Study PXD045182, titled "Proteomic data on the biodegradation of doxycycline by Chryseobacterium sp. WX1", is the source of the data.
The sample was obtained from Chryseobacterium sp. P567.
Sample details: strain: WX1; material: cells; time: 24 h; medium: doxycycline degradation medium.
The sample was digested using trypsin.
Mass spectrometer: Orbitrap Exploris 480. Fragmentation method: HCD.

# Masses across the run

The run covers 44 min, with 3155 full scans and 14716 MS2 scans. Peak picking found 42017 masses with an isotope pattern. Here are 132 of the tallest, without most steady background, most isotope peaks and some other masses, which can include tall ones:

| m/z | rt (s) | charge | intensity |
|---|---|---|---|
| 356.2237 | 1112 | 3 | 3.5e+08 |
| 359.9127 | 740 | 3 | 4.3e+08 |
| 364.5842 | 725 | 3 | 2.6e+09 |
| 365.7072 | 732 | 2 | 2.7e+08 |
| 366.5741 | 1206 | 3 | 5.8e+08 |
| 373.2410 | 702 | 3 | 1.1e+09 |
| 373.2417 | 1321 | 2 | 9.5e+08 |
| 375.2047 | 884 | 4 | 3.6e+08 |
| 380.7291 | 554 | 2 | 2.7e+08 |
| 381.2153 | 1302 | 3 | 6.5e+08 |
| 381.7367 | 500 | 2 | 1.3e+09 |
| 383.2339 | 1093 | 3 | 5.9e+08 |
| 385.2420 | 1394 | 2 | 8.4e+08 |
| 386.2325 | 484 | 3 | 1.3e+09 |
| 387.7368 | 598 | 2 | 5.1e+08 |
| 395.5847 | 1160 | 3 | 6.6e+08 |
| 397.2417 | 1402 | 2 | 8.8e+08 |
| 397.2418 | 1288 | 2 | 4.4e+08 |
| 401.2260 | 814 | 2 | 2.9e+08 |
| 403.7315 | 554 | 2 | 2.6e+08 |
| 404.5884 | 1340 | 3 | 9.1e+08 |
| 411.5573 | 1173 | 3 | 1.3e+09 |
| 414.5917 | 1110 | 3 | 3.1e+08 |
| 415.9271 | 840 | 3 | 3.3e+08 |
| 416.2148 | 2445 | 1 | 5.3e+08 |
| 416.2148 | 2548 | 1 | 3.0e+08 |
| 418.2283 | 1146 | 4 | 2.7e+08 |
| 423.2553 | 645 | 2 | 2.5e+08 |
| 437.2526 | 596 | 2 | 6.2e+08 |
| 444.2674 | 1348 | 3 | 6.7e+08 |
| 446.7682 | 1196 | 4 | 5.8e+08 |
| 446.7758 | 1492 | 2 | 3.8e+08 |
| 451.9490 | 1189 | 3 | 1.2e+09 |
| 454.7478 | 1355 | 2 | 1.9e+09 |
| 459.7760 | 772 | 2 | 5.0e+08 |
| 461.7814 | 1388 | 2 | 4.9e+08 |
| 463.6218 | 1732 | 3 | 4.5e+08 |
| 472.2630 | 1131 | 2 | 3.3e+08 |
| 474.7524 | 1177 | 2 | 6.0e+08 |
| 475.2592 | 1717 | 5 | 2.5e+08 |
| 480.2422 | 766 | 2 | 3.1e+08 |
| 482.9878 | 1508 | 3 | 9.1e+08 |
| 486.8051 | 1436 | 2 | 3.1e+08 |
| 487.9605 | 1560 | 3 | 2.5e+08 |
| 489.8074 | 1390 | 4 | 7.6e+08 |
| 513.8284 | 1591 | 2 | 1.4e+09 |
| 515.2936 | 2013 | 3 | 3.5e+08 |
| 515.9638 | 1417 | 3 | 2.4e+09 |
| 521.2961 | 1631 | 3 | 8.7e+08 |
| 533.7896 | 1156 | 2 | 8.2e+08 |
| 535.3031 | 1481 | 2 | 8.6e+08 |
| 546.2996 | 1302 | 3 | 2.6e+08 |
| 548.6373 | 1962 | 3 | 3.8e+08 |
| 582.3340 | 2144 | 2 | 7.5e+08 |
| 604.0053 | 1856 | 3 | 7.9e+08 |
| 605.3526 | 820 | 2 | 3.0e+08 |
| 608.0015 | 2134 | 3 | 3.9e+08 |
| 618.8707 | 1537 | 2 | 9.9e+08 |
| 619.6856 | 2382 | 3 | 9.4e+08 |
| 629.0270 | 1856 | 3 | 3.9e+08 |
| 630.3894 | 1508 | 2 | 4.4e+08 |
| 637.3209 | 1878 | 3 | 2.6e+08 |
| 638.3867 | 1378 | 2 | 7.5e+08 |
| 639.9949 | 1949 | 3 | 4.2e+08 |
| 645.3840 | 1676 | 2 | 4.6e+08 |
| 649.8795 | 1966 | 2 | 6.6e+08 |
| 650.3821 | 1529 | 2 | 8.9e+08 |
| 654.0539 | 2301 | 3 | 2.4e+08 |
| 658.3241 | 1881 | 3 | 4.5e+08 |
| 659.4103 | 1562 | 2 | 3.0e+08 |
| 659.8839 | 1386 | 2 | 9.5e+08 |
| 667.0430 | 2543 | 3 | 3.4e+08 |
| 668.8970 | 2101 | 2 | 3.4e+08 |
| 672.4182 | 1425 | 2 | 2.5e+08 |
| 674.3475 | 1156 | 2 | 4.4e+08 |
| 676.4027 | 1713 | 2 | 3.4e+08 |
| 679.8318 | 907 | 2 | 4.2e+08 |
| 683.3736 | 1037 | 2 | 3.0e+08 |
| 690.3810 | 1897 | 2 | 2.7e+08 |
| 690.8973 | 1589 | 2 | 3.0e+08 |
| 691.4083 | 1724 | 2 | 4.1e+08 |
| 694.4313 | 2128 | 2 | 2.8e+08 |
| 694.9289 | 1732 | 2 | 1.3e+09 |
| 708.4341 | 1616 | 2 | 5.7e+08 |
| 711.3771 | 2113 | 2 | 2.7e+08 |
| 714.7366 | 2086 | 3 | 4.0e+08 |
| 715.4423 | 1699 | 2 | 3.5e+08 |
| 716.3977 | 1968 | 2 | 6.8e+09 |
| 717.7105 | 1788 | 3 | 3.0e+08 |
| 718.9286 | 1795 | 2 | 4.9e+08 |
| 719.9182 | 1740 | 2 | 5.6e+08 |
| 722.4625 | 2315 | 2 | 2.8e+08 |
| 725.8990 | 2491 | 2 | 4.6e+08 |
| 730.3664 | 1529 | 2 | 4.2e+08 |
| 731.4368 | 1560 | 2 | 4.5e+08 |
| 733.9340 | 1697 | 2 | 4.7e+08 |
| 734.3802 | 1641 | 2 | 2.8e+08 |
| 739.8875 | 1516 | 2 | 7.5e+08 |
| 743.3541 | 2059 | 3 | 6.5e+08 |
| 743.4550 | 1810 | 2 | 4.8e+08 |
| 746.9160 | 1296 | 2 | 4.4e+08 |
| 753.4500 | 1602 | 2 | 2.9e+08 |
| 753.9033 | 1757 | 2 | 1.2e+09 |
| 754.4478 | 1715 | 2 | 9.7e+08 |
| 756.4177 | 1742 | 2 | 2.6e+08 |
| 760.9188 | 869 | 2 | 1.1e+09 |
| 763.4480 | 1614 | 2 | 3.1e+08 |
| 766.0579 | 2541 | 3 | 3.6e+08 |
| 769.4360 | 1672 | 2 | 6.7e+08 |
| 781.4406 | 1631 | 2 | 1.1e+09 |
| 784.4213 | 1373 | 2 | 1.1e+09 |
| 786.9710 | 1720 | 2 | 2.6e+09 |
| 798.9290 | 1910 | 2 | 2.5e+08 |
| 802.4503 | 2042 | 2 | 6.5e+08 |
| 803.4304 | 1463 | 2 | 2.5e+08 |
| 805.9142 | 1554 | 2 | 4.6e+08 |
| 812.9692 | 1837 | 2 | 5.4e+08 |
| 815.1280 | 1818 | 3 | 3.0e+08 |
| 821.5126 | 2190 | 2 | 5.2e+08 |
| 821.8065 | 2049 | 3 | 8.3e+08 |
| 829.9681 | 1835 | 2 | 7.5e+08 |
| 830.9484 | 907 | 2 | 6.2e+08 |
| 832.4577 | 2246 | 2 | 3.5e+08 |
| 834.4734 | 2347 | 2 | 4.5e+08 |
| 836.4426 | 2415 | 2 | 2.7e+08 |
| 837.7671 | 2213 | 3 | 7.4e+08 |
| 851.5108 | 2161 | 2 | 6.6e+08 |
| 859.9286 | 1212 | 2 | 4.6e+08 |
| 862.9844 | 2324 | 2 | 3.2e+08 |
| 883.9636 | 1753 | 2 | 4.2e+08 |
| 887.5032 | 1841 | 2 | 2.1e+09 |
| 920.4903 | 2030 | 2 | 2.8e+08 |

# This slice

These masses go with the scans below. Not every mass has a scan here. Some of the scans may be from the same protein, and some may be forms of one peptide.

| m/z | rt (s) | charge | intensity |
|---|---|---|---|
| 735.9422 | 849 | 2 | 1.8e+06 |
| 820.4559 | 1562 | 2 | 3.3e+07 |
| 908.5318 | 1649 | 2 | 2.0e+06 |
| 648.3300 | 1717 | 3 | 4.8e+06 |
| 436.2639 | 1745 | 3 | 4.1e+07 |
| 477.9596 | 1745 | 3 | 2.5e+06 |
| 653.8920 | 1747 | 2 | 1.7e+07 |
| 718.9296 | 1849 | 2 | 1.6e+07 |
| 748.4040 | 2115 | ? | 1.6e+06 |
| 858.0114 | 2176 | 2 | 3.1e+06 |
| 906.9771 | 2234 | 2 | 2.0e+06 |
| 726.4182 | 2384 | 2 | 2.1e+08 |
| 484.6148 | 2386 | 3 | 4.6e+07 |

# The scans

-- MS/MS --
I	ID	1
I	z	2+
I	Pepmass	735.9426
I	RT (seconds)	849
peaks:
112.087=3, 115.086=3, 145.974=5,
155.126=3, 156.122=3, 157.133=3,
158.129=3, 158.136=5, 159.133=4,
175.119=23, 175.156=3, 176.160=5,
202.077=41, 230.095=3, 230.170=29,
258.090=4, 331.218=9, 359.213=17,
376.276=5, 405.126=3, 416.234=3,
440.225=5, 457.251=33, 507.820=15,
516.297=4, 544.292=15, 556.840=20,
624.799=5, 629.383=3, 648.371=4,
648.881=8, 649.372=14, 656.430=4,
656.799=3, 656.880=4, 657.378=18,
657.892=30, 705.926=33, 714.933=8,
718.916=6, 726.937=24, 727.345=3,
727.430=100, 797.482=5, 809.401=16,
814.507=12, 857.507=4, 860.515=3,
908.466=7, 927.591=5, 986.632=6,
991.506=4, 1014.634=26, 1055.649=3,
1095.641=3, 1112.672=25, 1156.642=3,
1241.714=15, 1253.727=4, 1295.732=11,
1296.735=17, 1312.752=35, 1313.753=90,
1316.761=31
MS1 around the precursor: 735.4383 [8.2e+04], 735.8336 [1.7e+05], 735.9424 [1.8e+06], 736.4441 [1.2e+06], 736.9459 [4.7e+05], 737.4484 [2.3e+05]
Annotated peaks:
175.119 → y1 +R
457.251 → y4 +PGQ
814.507 → y5 +K[+229.1629]
927.591 → y6 +I
1055.649 → y7 +Q
1112.672 → y8 +G
556.840 → y8++
359.213 → b1 +[+229.1629]-E
416.234 → b2 +G
544.292 → b3 +Q
657.378 → b4 +I
1014.634 → b5 +K[+229.1629]
507.820 → b5++
648.881 → b8++ +PGQ
440.225 → y4-NH3
797.482 → y5-NH3
1095.641 → y8-NH3
331.218 → a1
516.297 → a3
629.383 → a4
986.632 → a5
726.937 → precursor-H2O++
727.430 → precursor-NH3++
656.430 → int GQIK[+229.1629]
112.087 → Imm-R-NH3
230.170 → cleaved tag
Rank 1: [+229.1629]-EGQIK[+229.1629]PGQR (prob. 0.99)
Protein: Adenine phosphoribosyltransferase (apt, A0A411DRQ9, Chryseobacterium indologenes)

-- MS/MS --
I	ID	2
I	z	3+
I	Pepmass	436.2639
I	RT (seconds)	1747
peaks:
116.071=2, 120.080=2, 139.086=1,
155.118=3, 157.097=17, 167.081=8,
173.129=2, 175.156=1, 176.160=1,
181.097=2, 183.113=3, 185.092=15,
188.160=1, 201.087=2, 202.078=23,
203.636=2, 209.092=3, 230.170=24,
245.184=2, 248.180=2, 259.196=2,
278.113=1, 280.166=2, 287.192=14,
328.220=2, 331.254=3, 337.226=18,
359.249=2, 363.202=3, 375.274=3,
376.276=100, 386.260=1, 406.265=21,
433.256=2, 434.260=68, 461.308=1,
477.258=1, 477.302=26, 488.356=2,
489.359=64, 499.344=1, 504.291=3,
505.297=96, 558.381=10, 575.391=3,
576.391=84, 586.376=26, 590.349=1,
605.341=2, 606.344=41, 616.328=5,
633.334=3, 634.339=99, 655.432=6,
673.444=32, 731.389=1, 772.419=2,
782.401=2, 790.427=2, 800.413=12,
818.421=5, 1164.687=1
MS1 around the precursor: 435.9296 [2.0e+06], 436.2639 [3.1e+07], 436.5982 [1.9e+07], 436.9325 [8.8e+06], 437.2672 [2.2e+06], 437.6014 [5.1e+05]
Annotated peaks:
376.276 → y1 +K[+229.1629]
489.359 → y2 +L
245.184 → y2++
576.391 → y3 +S
673.444 → y4 +P
337.226 → y4++
287.192 → b1 +[+229.1629]-G
434.260 → b2 +F
505.297 → b3 +A
634.339 → b4 +E
731.389 → b5 +P
818.421 → b6 +S
359.249 → y1-NH3
558.381 → y3-H2O
655.432 → y4-H2O
328.220 → y4-H2O++
616.328 → b4-H2O
800.413 → b6-H2O
259.196 → a1
406.265 → a2
477.302 → a3
606.344 → a4
790.427 → a6
157.097 → int PS-CO
167.081 → int PS-H2O
185.092 → int PS
201.087 → int AE
120.080 → Imm-F
230.170 → cleaved tag
Rank 1: [+229.1629]-GFAEPSLK[+229.1629] (prob. 0.99)
Protein: Glutamine--tRNA ligase (EU348_03950, A0A411DJ36, Chryseobacterium indologenes)

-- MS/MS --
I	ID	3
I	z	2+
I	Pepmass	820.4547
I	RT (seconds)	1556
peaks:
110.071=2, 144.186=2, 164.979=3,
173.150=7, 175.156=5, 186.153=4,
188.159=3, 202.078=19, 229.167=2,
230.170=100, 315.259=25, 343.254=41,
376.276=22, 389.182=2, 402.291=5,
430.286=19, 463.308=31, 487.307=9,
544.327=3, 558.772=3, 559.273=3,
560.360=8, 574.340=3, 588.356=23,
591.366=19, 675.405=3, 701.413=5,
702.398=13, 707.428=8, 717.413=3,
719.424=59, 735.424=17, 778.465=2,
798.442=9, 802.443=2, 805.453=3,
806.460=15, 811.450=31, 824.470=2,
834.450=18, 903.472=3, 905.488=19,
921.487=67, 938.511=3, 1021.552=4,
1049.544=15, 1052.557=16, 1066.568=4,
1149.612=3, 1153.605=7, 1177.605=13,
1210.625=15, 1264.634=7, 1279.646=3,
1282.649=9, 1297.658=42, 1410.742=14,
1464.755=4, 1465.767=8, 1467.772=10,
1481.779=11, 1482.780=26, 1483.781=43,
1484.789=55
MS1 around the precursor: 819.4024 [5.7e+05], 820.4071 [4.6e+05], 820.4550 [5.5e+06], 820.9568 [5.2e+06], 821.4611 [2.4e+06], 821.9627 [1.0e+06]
Annotated peaks:
376.276 → y1 +K[+229.1629]
463.308 → y2 +S
591.366 → y3 +Q
719.424 → y4 +Q
834.450 → y5 +D
905.488 → y6 +A
1052.557 → y7 +F
1153.605 → y8 +T
1210.625 → y9 +G
1297.658 → y10 +S
343.254 → b1 +[+229.1629]-L
430.286 → b2 +S
487.307 → b3 +G
588.356 → b4 +T
735.424 → b5 +F
806.460 → b6 +A
921.487 → b7 +D
1049.544 → b8 +Q
1177.605 → b9 +Q
1264.634 → b10 +S
574.340 → y3-NH3
701.413 → y4-H2O
702.398 → y4-NH3
1279.646 → y10-H2O
717.413 → b5-H2O
903.472 → b7-H2O
315.259 → a1
402.291 → a2
560.360 → a4
707.428 → a5
778.465 → a6
1021.552 → a8
1149.612 → a9
811.450 → precursor-H2O++
230.170 → cleaved tag
Rank 1: [+229.1629]-LSGTFADQQSK[+229.1629] (prob. 0.99)
Protein: BON domain-containing protein (EU348_04810, A0A411DJK4, Chryseobacterium indologenes)

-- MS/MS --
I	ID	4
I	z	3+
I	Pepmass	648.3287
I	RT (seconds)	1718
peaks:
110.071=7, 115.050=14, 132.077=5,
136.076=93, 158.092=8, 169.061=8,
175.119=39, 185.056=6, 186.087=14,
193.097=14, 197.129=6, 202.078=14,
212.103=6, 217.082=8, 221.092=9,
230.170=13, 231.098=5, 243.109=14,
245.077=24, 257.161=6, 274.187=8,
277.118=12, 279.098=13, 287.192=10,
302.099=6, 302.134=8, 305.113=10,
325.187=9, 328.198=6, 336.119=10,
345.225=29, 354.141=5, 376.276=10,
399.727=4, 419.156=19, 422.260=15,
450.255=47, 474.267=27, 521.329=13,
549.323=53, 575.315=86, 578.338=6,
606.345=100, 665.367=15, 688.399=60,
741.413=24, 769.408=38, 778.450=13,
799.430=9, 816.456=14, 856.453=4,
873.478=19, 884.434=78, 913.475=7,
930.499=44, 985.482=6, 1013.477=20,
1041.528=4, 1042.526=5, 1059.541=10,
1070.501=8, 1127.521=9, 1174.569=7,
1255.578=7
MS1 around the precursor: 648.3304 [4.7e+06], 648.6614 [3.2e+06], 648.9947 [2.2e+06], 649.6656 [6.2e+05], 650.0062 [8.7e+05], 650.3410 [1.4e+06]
Annotated peaks: none
Rank 1: unidentified

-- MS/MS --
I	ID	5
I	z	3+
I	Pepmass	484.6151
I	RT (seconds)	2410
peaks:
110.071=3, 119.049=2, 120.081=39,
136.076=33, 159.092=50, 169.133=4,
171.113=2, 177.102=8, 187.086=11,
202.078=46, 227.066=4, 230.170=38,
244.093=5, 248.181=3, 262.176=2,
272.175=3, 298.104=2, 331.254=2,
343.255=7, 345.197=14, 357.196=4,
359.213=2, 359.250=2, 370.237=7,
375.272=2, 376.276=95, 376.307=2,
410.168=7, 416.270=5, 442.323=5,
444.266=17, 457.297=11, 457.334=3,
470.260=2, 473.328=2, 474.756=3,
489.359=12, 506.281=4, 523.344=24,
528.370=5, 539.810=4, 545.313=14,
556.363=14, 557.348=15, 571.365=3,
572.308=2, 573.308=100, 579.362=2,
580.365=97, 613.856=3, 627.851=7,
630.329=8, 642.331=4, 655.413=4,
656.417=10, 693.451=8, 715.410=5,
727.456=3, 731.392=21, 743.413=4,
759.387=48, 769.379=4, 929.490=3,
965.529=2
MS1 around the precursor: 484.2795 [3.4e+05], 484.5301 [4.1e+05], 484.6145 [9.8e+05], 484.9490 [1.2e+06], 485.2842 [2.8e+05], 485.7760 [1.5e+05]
Annotated peaks:
376.276 → y1 +K[+229.1629]
523.344 → y2 +F
262.176 → y2++
580.365 → y3 +G
693.451 → y4 +L
345.197 → b1 +[+229.1629]-D
444.266 → b2 +V
573.308 → b3 +E
759.387 → b4 +W
929.490 → b6 +LG
359.250 → y1-NH3
416.270 → a2
545.313 → a3
731.392 → a4
171.113 → int LG
120.081 → Imm-F
159.092 → Imm-W
230.170 → cleaved tag
Rank 1: [+229.1629]-DVEWLGFK[+229.1629] (prob. 0.99)
Protein: Glutamine--tRNA ligase (EU348_03950, A0A411DJ36, Chryseobacterium indologenes)

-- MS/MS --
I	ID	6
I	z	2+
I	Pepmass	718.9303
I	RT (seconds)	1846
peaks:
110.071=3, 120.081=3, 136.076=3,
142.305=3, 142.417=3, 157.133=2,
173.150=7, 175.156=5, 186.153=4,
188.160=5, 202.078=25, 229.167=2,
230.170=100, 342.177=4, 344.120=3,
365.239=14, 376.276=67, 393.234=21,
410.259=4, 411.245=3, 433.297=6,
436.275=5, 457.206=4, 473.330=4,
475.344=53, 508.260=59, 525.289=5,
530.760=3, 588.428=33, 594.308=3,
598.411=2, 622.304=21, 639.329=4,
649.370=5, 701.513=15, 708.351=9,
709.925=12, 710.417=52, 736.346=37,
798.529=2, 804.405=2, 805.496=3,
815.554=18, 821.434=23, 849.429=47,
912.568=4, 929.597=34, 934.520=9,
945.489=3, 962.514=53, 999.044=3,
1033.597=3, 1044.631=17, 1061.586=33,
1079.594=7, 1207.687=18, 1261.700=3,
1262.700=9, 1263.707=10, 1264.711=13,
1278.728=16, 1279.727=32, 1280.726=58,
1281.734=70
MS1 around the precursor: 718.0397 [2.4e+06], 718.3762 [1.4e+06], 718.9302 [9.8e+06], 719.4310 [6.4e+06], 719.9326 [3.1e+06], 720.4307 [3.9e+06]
Annotated peaks:
376.276 → y1 +K[+229.1629]
475.344 → y2 +V
588.428 → y3 +I
701.513 → y4 +L
815.554 → y5 +N
929.597 → y6 +N
1044.631 → y7 +N[+0.9840]
393.234 → b1 +[+229.1629]-Y
508.260 → b2 +N[+0.9840]
622.304 → b3 +N
736.346 → b4 +N
849.429 → b5 +L
962.514 → b6 +I
1061.586 → b7 +V
798.529 → y5-NH3
912.568 → y6-NH3
945.489 → b6-NH3
365.239 → a1
594.308 → a3
708.351 → a4
821.434 → a5
934.520 → a6
709.925 → precursor-H2O++
710.417 → precursor-NH3++
342.177 → int NNL
344.120 → int N[+0.9840]NN
457.206 → int N[+0.9840]NNL
136.076 → Imm-Y
230.170 → cleaved tag
Rank 1: [+229.1629]-YN[+0.9840]NNLIVK[+229.1629] (prob. 0.99)
Protein: BON domain-containing protein (EU348_04810, A0A411DJK4, Chryseobacterium indologenes)

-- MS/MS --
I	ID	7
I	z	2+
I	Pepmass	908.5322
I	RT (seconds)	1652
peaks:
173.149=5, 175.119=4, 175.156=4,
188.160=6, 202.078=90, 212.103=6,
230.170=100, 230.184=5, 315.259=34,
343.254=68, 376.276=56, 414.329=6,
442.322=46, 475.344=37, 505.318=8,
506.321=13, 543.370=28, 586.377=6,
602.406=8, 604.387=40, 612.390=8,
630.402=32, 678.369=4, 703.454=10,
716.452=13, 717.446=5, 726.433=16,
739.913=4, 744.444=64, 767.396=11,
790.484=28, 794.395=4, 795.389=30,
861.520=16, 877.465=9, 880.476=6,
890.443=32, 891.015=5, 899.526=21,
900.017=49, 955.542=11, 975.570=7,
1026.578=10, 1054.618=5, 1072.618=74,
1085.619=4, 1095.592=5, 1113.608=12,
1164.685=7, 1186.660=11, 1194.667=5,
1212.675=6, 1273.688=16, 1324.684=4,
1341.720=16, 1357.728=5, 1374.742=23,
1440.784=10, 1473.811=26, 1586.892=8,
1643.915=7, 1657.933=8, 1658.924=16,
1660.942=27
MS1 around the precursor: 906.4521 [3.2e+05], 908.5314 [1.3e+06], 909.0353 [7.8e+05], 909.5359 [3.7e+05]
Annotated peaks:
376.276 → y1 +K[+229.1629]
475.344 → y2 +V
604.387 → y3 +E
703.454 → y4 +V
790.484 → y5 +S
861.520 → y6 +A
975.570 → y7 +N
1072.618 → y8 +P
1186.660 → y9 +N
1273.688 → y10 +S
1374.742 → y11 +T
1473.811 → y12 +V
343.254 → b1 +[+229.1629]-I
442.322 → b2 +V
543.370 → b3 +T
630.402 → b4 +S
744.444 → b5 +N
955.542 → b7 +PN
1026.578 → b8 +A
1113.608 → b9 +S
1212.675 → b10 +V
1341.720 → b11 +E
1440.784 → b12 +V
586.377 → y3-H2O
1054.618 → y8-H2O
612.390 → b4-H2O
726.433 → b5-H2O
1095.592 → b9-H2O
1194.667 → b10-H2O
1324.684 → b11-NH3
315.259 → a1
414.329 → a2
602.406 → a4
716.452 → a5
1085.619 → a9
899.526 → precursor-H2O++
900.017 → precursor-NH3++
212.103 → int NP
230.170 → cleaved tag
Rank 1: [+229.1629]-IVTSNPNASVEVK[+229.1629] (prob. 0.99)
Protein: BON domain-containing protein (EU348_04810, A0A411DJK4, Chryseobacterium indologenes)

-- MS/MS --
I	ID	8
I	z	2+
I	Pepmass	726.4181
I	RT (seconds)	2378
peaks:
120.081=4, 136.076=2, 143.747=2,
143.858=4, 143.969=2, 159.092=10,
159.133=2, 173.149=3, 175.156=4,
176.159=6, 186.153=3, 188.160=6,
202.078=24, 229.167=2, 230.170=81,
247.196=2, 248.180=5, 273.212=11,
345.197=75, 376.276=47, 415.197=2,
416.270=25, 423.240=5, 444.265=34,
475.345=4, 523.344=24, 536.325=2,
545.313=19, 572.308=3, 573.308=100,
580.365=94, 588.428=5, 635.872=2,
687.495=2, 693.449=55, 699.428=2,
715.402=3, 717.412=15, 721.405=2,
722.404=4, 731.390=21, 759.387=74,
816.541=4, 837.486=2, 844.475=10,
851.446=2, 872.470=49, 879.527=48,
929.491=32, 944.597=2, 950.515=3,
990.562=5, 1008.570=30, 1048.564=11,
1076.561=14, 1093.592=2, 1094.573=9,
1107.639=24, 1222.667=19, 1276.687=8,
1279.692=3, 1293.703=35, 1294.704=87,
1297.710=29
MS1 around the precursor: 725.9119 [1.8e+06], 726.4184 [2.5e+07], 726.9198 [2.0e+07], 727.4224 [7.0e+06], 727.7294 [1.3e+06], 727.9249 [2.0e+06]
The same neutral mass as scan 5, at another charge. The peaks in common include that scan's b2, b3, b4, b6, y1, y2, y3 and y4.
Annotated peaks:
376.276 → y1 +K[+229.1629]
523.344 → y2 +F
580.365 → y3 +G
693.449 → y4 +L
879.527 → y5 +W
1008.570 → y6 +E
1107.639 → y7 +V
345.197 → b1 +[+229.1629]-D
444.265 → b2 +V
573.308 → b3 +E
759.387 → b4 +W
872.470 → b5 +L
929.491 → b6 +G
1076.561 → b7 +F
990.562 → y6-H2O
416.270 → a2
545.313 → a3
731.390 → a4
844.475 → a5
1048.564 → a7
717.412 → precursor-H2O++
415.197 → int VEW
120.081 → Imm-F
159.092 → Imm-W
230.170 → cleaved tag
Rank 1: [+229.1629]-DVEWLGFK[+229.1629] (prob. 0.99)
Protein: Glutamine--tRNA ligase (EU348_03950, A0A411DJ36, Chryseobacterium indologenes)

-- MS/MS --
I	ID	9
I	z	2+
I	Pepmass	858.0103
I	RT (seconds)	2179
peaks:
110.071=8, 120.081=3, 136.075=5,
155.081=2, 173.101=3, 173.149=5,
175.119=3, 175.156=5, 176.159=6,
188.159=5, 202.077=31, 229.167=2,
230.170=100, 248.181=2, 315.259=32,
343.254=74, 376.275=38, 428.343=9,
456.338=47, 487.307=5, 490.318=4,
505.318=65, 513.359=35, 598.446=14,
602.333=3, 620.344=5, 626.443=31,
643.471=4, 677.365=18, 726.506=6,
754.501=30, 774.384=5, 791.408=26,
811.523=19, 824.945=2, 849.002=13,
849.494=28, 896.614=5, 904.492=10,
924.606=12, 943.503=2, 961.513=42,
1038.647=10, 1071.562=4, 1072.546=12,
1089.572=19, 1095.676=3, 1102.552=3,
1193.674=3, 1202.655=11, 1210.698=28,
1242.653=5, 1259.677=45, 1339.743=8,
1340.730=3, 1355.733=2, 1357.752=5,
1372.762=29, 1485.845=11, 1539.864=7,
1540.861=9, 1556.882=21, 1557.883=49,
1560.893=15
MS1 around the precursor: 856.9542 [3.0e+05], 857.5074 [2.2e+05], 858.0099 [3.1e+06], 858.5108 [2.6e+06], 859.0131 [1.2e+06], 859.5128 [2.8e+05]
Annotated peaks:
376.275 → y1 +K[+229.1629]
505.318 → y2 +E
620.344 → y3 +D
677.365 → y4 +G
791.408 → y5 +N
904.492 → y6 +L
961.513 → y7 +G
1089.572 → y8 +Q
1202.655 → y9 +L
1259.677 → y10 +G
1372.762 → y11 +I
343.254 → b1 +[+229.1629]-L
456.338 → b2 +I
513.359 → b3 +G
626.443 → b4 +L
754.501 → b5 +Q
811.523 → b6 +G
924.606 → b7 +L
1038.647 → b8 +N
1095.676 → b9 +G
1210.698 → b10 +D
1339.743 → b11 +E
487.307 → y2-H2O
602.333 → y3-H2O
774.384 → y5-NH3
943.503 → y7-H2O
1071.562 → y8-H2O
1072.546 → y8-NH3
1242.653 → y10-NH3
1355.733 → y11-NH3
1193.674 → b10-NH3
315.259 → a1
428.343 → a2
598.446 → a4
726.506 → a5
896.614 → a7
849.002 → precursor-H2O++
849.494 → precursor-NH3++
230.170 → cleaved tag
Rank 1: [+229.1629]-LIGLQGLNGDEK[+229.1629] (prob. 0.99)
Protein: Adenine phosphoribosyltransferase (apt, A0A411DRQ9, Chryseobacterium indologenes)

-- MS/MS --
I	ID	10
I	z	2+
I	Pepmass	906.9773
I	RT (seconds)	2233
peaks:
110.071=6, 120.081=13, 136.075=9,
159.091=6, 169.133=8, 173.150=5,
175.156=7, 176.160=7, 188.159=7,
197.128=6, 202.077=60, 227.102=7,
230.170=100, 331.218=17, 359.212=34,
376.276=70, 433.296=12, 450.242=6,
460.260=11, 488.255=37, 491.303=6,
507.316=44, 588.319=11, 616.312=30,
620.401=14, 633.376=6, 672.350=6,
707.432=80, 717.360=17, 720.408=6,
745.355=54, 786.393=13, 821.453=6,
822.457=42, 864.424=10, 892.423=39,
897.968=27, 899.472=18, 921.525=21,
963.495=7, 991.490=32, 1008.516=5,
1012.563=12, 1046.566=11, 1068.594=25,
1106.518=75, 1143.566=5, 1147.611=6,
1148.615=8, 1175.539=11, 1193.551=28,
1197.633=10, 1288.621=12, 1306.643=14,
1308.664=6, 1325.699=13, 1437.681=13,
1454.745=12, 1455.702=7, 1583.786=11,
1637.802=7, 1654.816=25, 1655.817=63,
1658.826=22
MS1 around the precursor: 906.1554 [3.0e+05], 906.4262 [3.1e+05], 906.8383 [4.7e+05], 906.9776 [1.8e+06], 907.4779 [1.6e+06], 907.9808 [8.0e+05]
Annotated peaks:
376.276 → y1 +K[+229.1629]
507.316 → y2 +M
620.401 → y3 +I
707.432 → y4 +S
822.457 → y5 +D
921.525 → y6 +V
1068.594 → y7 +F
1197.633 → y8 +E
1325.699 → y9 +Q
1454.745 → y10 +E
359.212 → b1 +[+229.1629]-E
488.255 → b2 +E
616.312 → b3 +Q
745.355 → b4 +E
892.423 → b5 +F
991.490 → b6 +V
1106.518 → b7 +D
1193.551 → b8 +S
1306.643 → b9 +I
1437.681 → b10 +M
1308.664 → y9-NH3
1175.539 → b8-H2O
1288.621 → b9-H2O
331.218 → a1
460.260 → a2
588.319 → a3
717.360 → a4
864.424 → a5
963.495 → a6
897.968 → precursor-H2O++
120.081 → Imm-F
230.170 → cleaved tag
Rank 1: [+229.1629]-EEQEFVDSIMK[+229.1629] (prob. 0.99)
Protein: Glutamine--tRNA ligase (EU348_03950, A0A411DJ36, Chryseobacterium indologenes)
Likely also present: [+229.1629]-ENAQNIIGM[+15.9949]QLITPQTSAEGK[+229.1629]/3 at m/z 906.48, with y2 433.296, y4 633.376, b4 672.350, y5 720.408, b5 786.393, y6 821.453, b6 899.472, b7 1012.563, y8 1046.566, y9 1147.611

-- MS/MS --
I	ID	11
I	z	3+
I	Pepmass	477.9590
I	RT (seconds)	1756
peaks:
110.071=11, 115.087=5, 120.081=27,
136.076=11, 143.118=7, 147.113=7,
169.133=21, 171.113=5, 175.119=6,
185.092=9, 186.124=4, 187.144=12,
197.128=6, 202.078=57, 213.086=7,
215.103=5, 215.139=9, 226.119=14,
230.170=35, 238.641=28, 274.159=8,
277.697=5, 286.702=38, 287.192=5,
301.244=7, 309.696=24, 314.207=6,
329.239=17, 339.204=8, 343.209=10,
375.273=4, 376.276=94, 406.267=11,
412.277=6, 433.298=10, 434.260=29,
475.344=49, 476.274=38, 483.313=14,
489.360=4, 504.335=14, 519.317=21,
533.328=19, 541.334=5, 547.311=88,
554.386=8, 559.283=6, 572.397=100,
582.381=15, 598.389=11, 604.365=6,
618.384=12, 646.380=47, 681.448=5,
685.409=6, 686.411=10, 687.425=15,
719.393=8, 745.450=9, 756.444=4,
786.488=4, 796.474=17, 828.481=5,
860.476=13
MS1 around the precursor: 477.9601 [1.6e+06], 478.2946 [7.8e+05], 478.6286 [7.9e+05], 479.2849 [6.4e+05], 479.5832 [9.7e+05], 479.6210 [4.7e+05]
Annotated peaks:
376.276 → y1 +K[+229.1629]
475.344 → y2 +V
572.397 → y3 +P
286.702 → y3++
687.425 → y4 +D
786.488 → y5 +V
329.239 → b1 +[+229.1629]-V
476.274 → b2 +M[+15.9949]
547.311 → b3 +A
646.380 → b4 +V
745.450 → b5 +V
860.476 → b6 +D
554.386 → y3-H2O
412.277 → b2-CH4SO
483.313 → b3-CH4SO
582.381 → b4-CH4SO
681.448 → b5-CH4SO
796.474 → b6-CH4SO
301.244 → a1
519.317 → a3
618.384 → a4
143.118 → int AV-CO
169.133 → int PV-CO
171.113 → int AV
185.092 → int DP-CO
197.128 → int PV
213.086 → int DP
215.103 → int VD
230.170 → cleaved tag
Rank 1: [+229.1629]-VM[+15.9949]AVVDPVK[+229.1629] (prob. 0.99)
Protein: Glutamine--tRNA ligase (EU348_03950, A0A411DJ36, Chryseobacterium indologenes)

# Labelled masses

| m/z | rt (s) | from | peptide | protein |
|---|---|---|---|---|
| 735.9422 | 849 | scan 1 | [+229.1629]-EGQIK[+229.1629]PGQR | apt |
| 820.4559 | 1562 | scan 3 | [+229.1629]-LSGTFADQQSK[+229.1629] | BON domain-containing protein (A0A411DJK4) |
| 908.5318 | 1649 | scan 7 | [+229.1629]-IVTSNPNASVEVK[+229.1629] | BON domain-containing protein (A0A411DJK4) |
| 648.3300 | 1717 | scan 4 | unknown | - |
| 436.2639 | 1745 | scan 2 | [+229.1629]-GFAEPSLK[+229.1629] | Glutamine--tRNA ligase (A0A411DJ36) |
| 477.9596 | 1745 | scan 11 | [+229.1629]-VM[+15.9949]AVVDPVK[+229.1629] | Glutamine--tRNA ligase (A0A411DJ36) |
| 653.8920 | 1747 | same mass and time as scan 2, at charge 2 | [+229.1629]-GFAEPSLK[+229.1629] | Glutamine--tRNA ligase (A0A411DJ36) |
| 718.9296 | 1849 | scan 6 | [+229.1629]-YN[+0.9840]NNLIVK[+229.1629] | BON domain-containing protein (A0A411DJK4) |
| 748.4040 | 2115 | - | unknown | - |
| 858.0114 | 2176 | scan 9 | [+229.1629]-LIGLQGLNGDEK[+229.1629] | apt |
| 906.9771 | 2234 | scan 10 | [+229.1629]-EEQEFVDSIMK[+229.1629] | Glutamine--tRNA ligase (A0A411DJ36) |
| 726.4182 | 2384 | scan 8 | [+229.1629]-DVEWLGFK[+229.1629] | Glutamine--tRNA ligase (A0A411DJ36) |
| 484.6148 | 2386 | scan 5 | [+229.1629]-DVEWLGFK[+229.1629] | Glutamine--tRNA ligase (A0A411DJ36) |

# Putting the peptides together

- Scans 1 and 9: 2 peptides of Adenine phosphoribosyltransferase (apt, A0A411DRQ9, Chryseobacterium indologenes). These scans cover residues 111-119 and 153-164 of its 178 residues.
- Scans 2, 5, 8, 10 and 11: 4 peptides of Glutamine--tRNA ligase (EU348_03950, A0A411DJ36, Chryseobacterium indologenes). These scans cover residues 74-92, 344-352 and 508-515 of its 557 residues.
- Scans 3, 6 and 7: 3 peptides of BON domain-containing protein (EU348_04810, A0A411DJK4, Chryseobacterium indologenes). These scans cover residues 37-49, 55-65 and 155-162 of its 162 residues.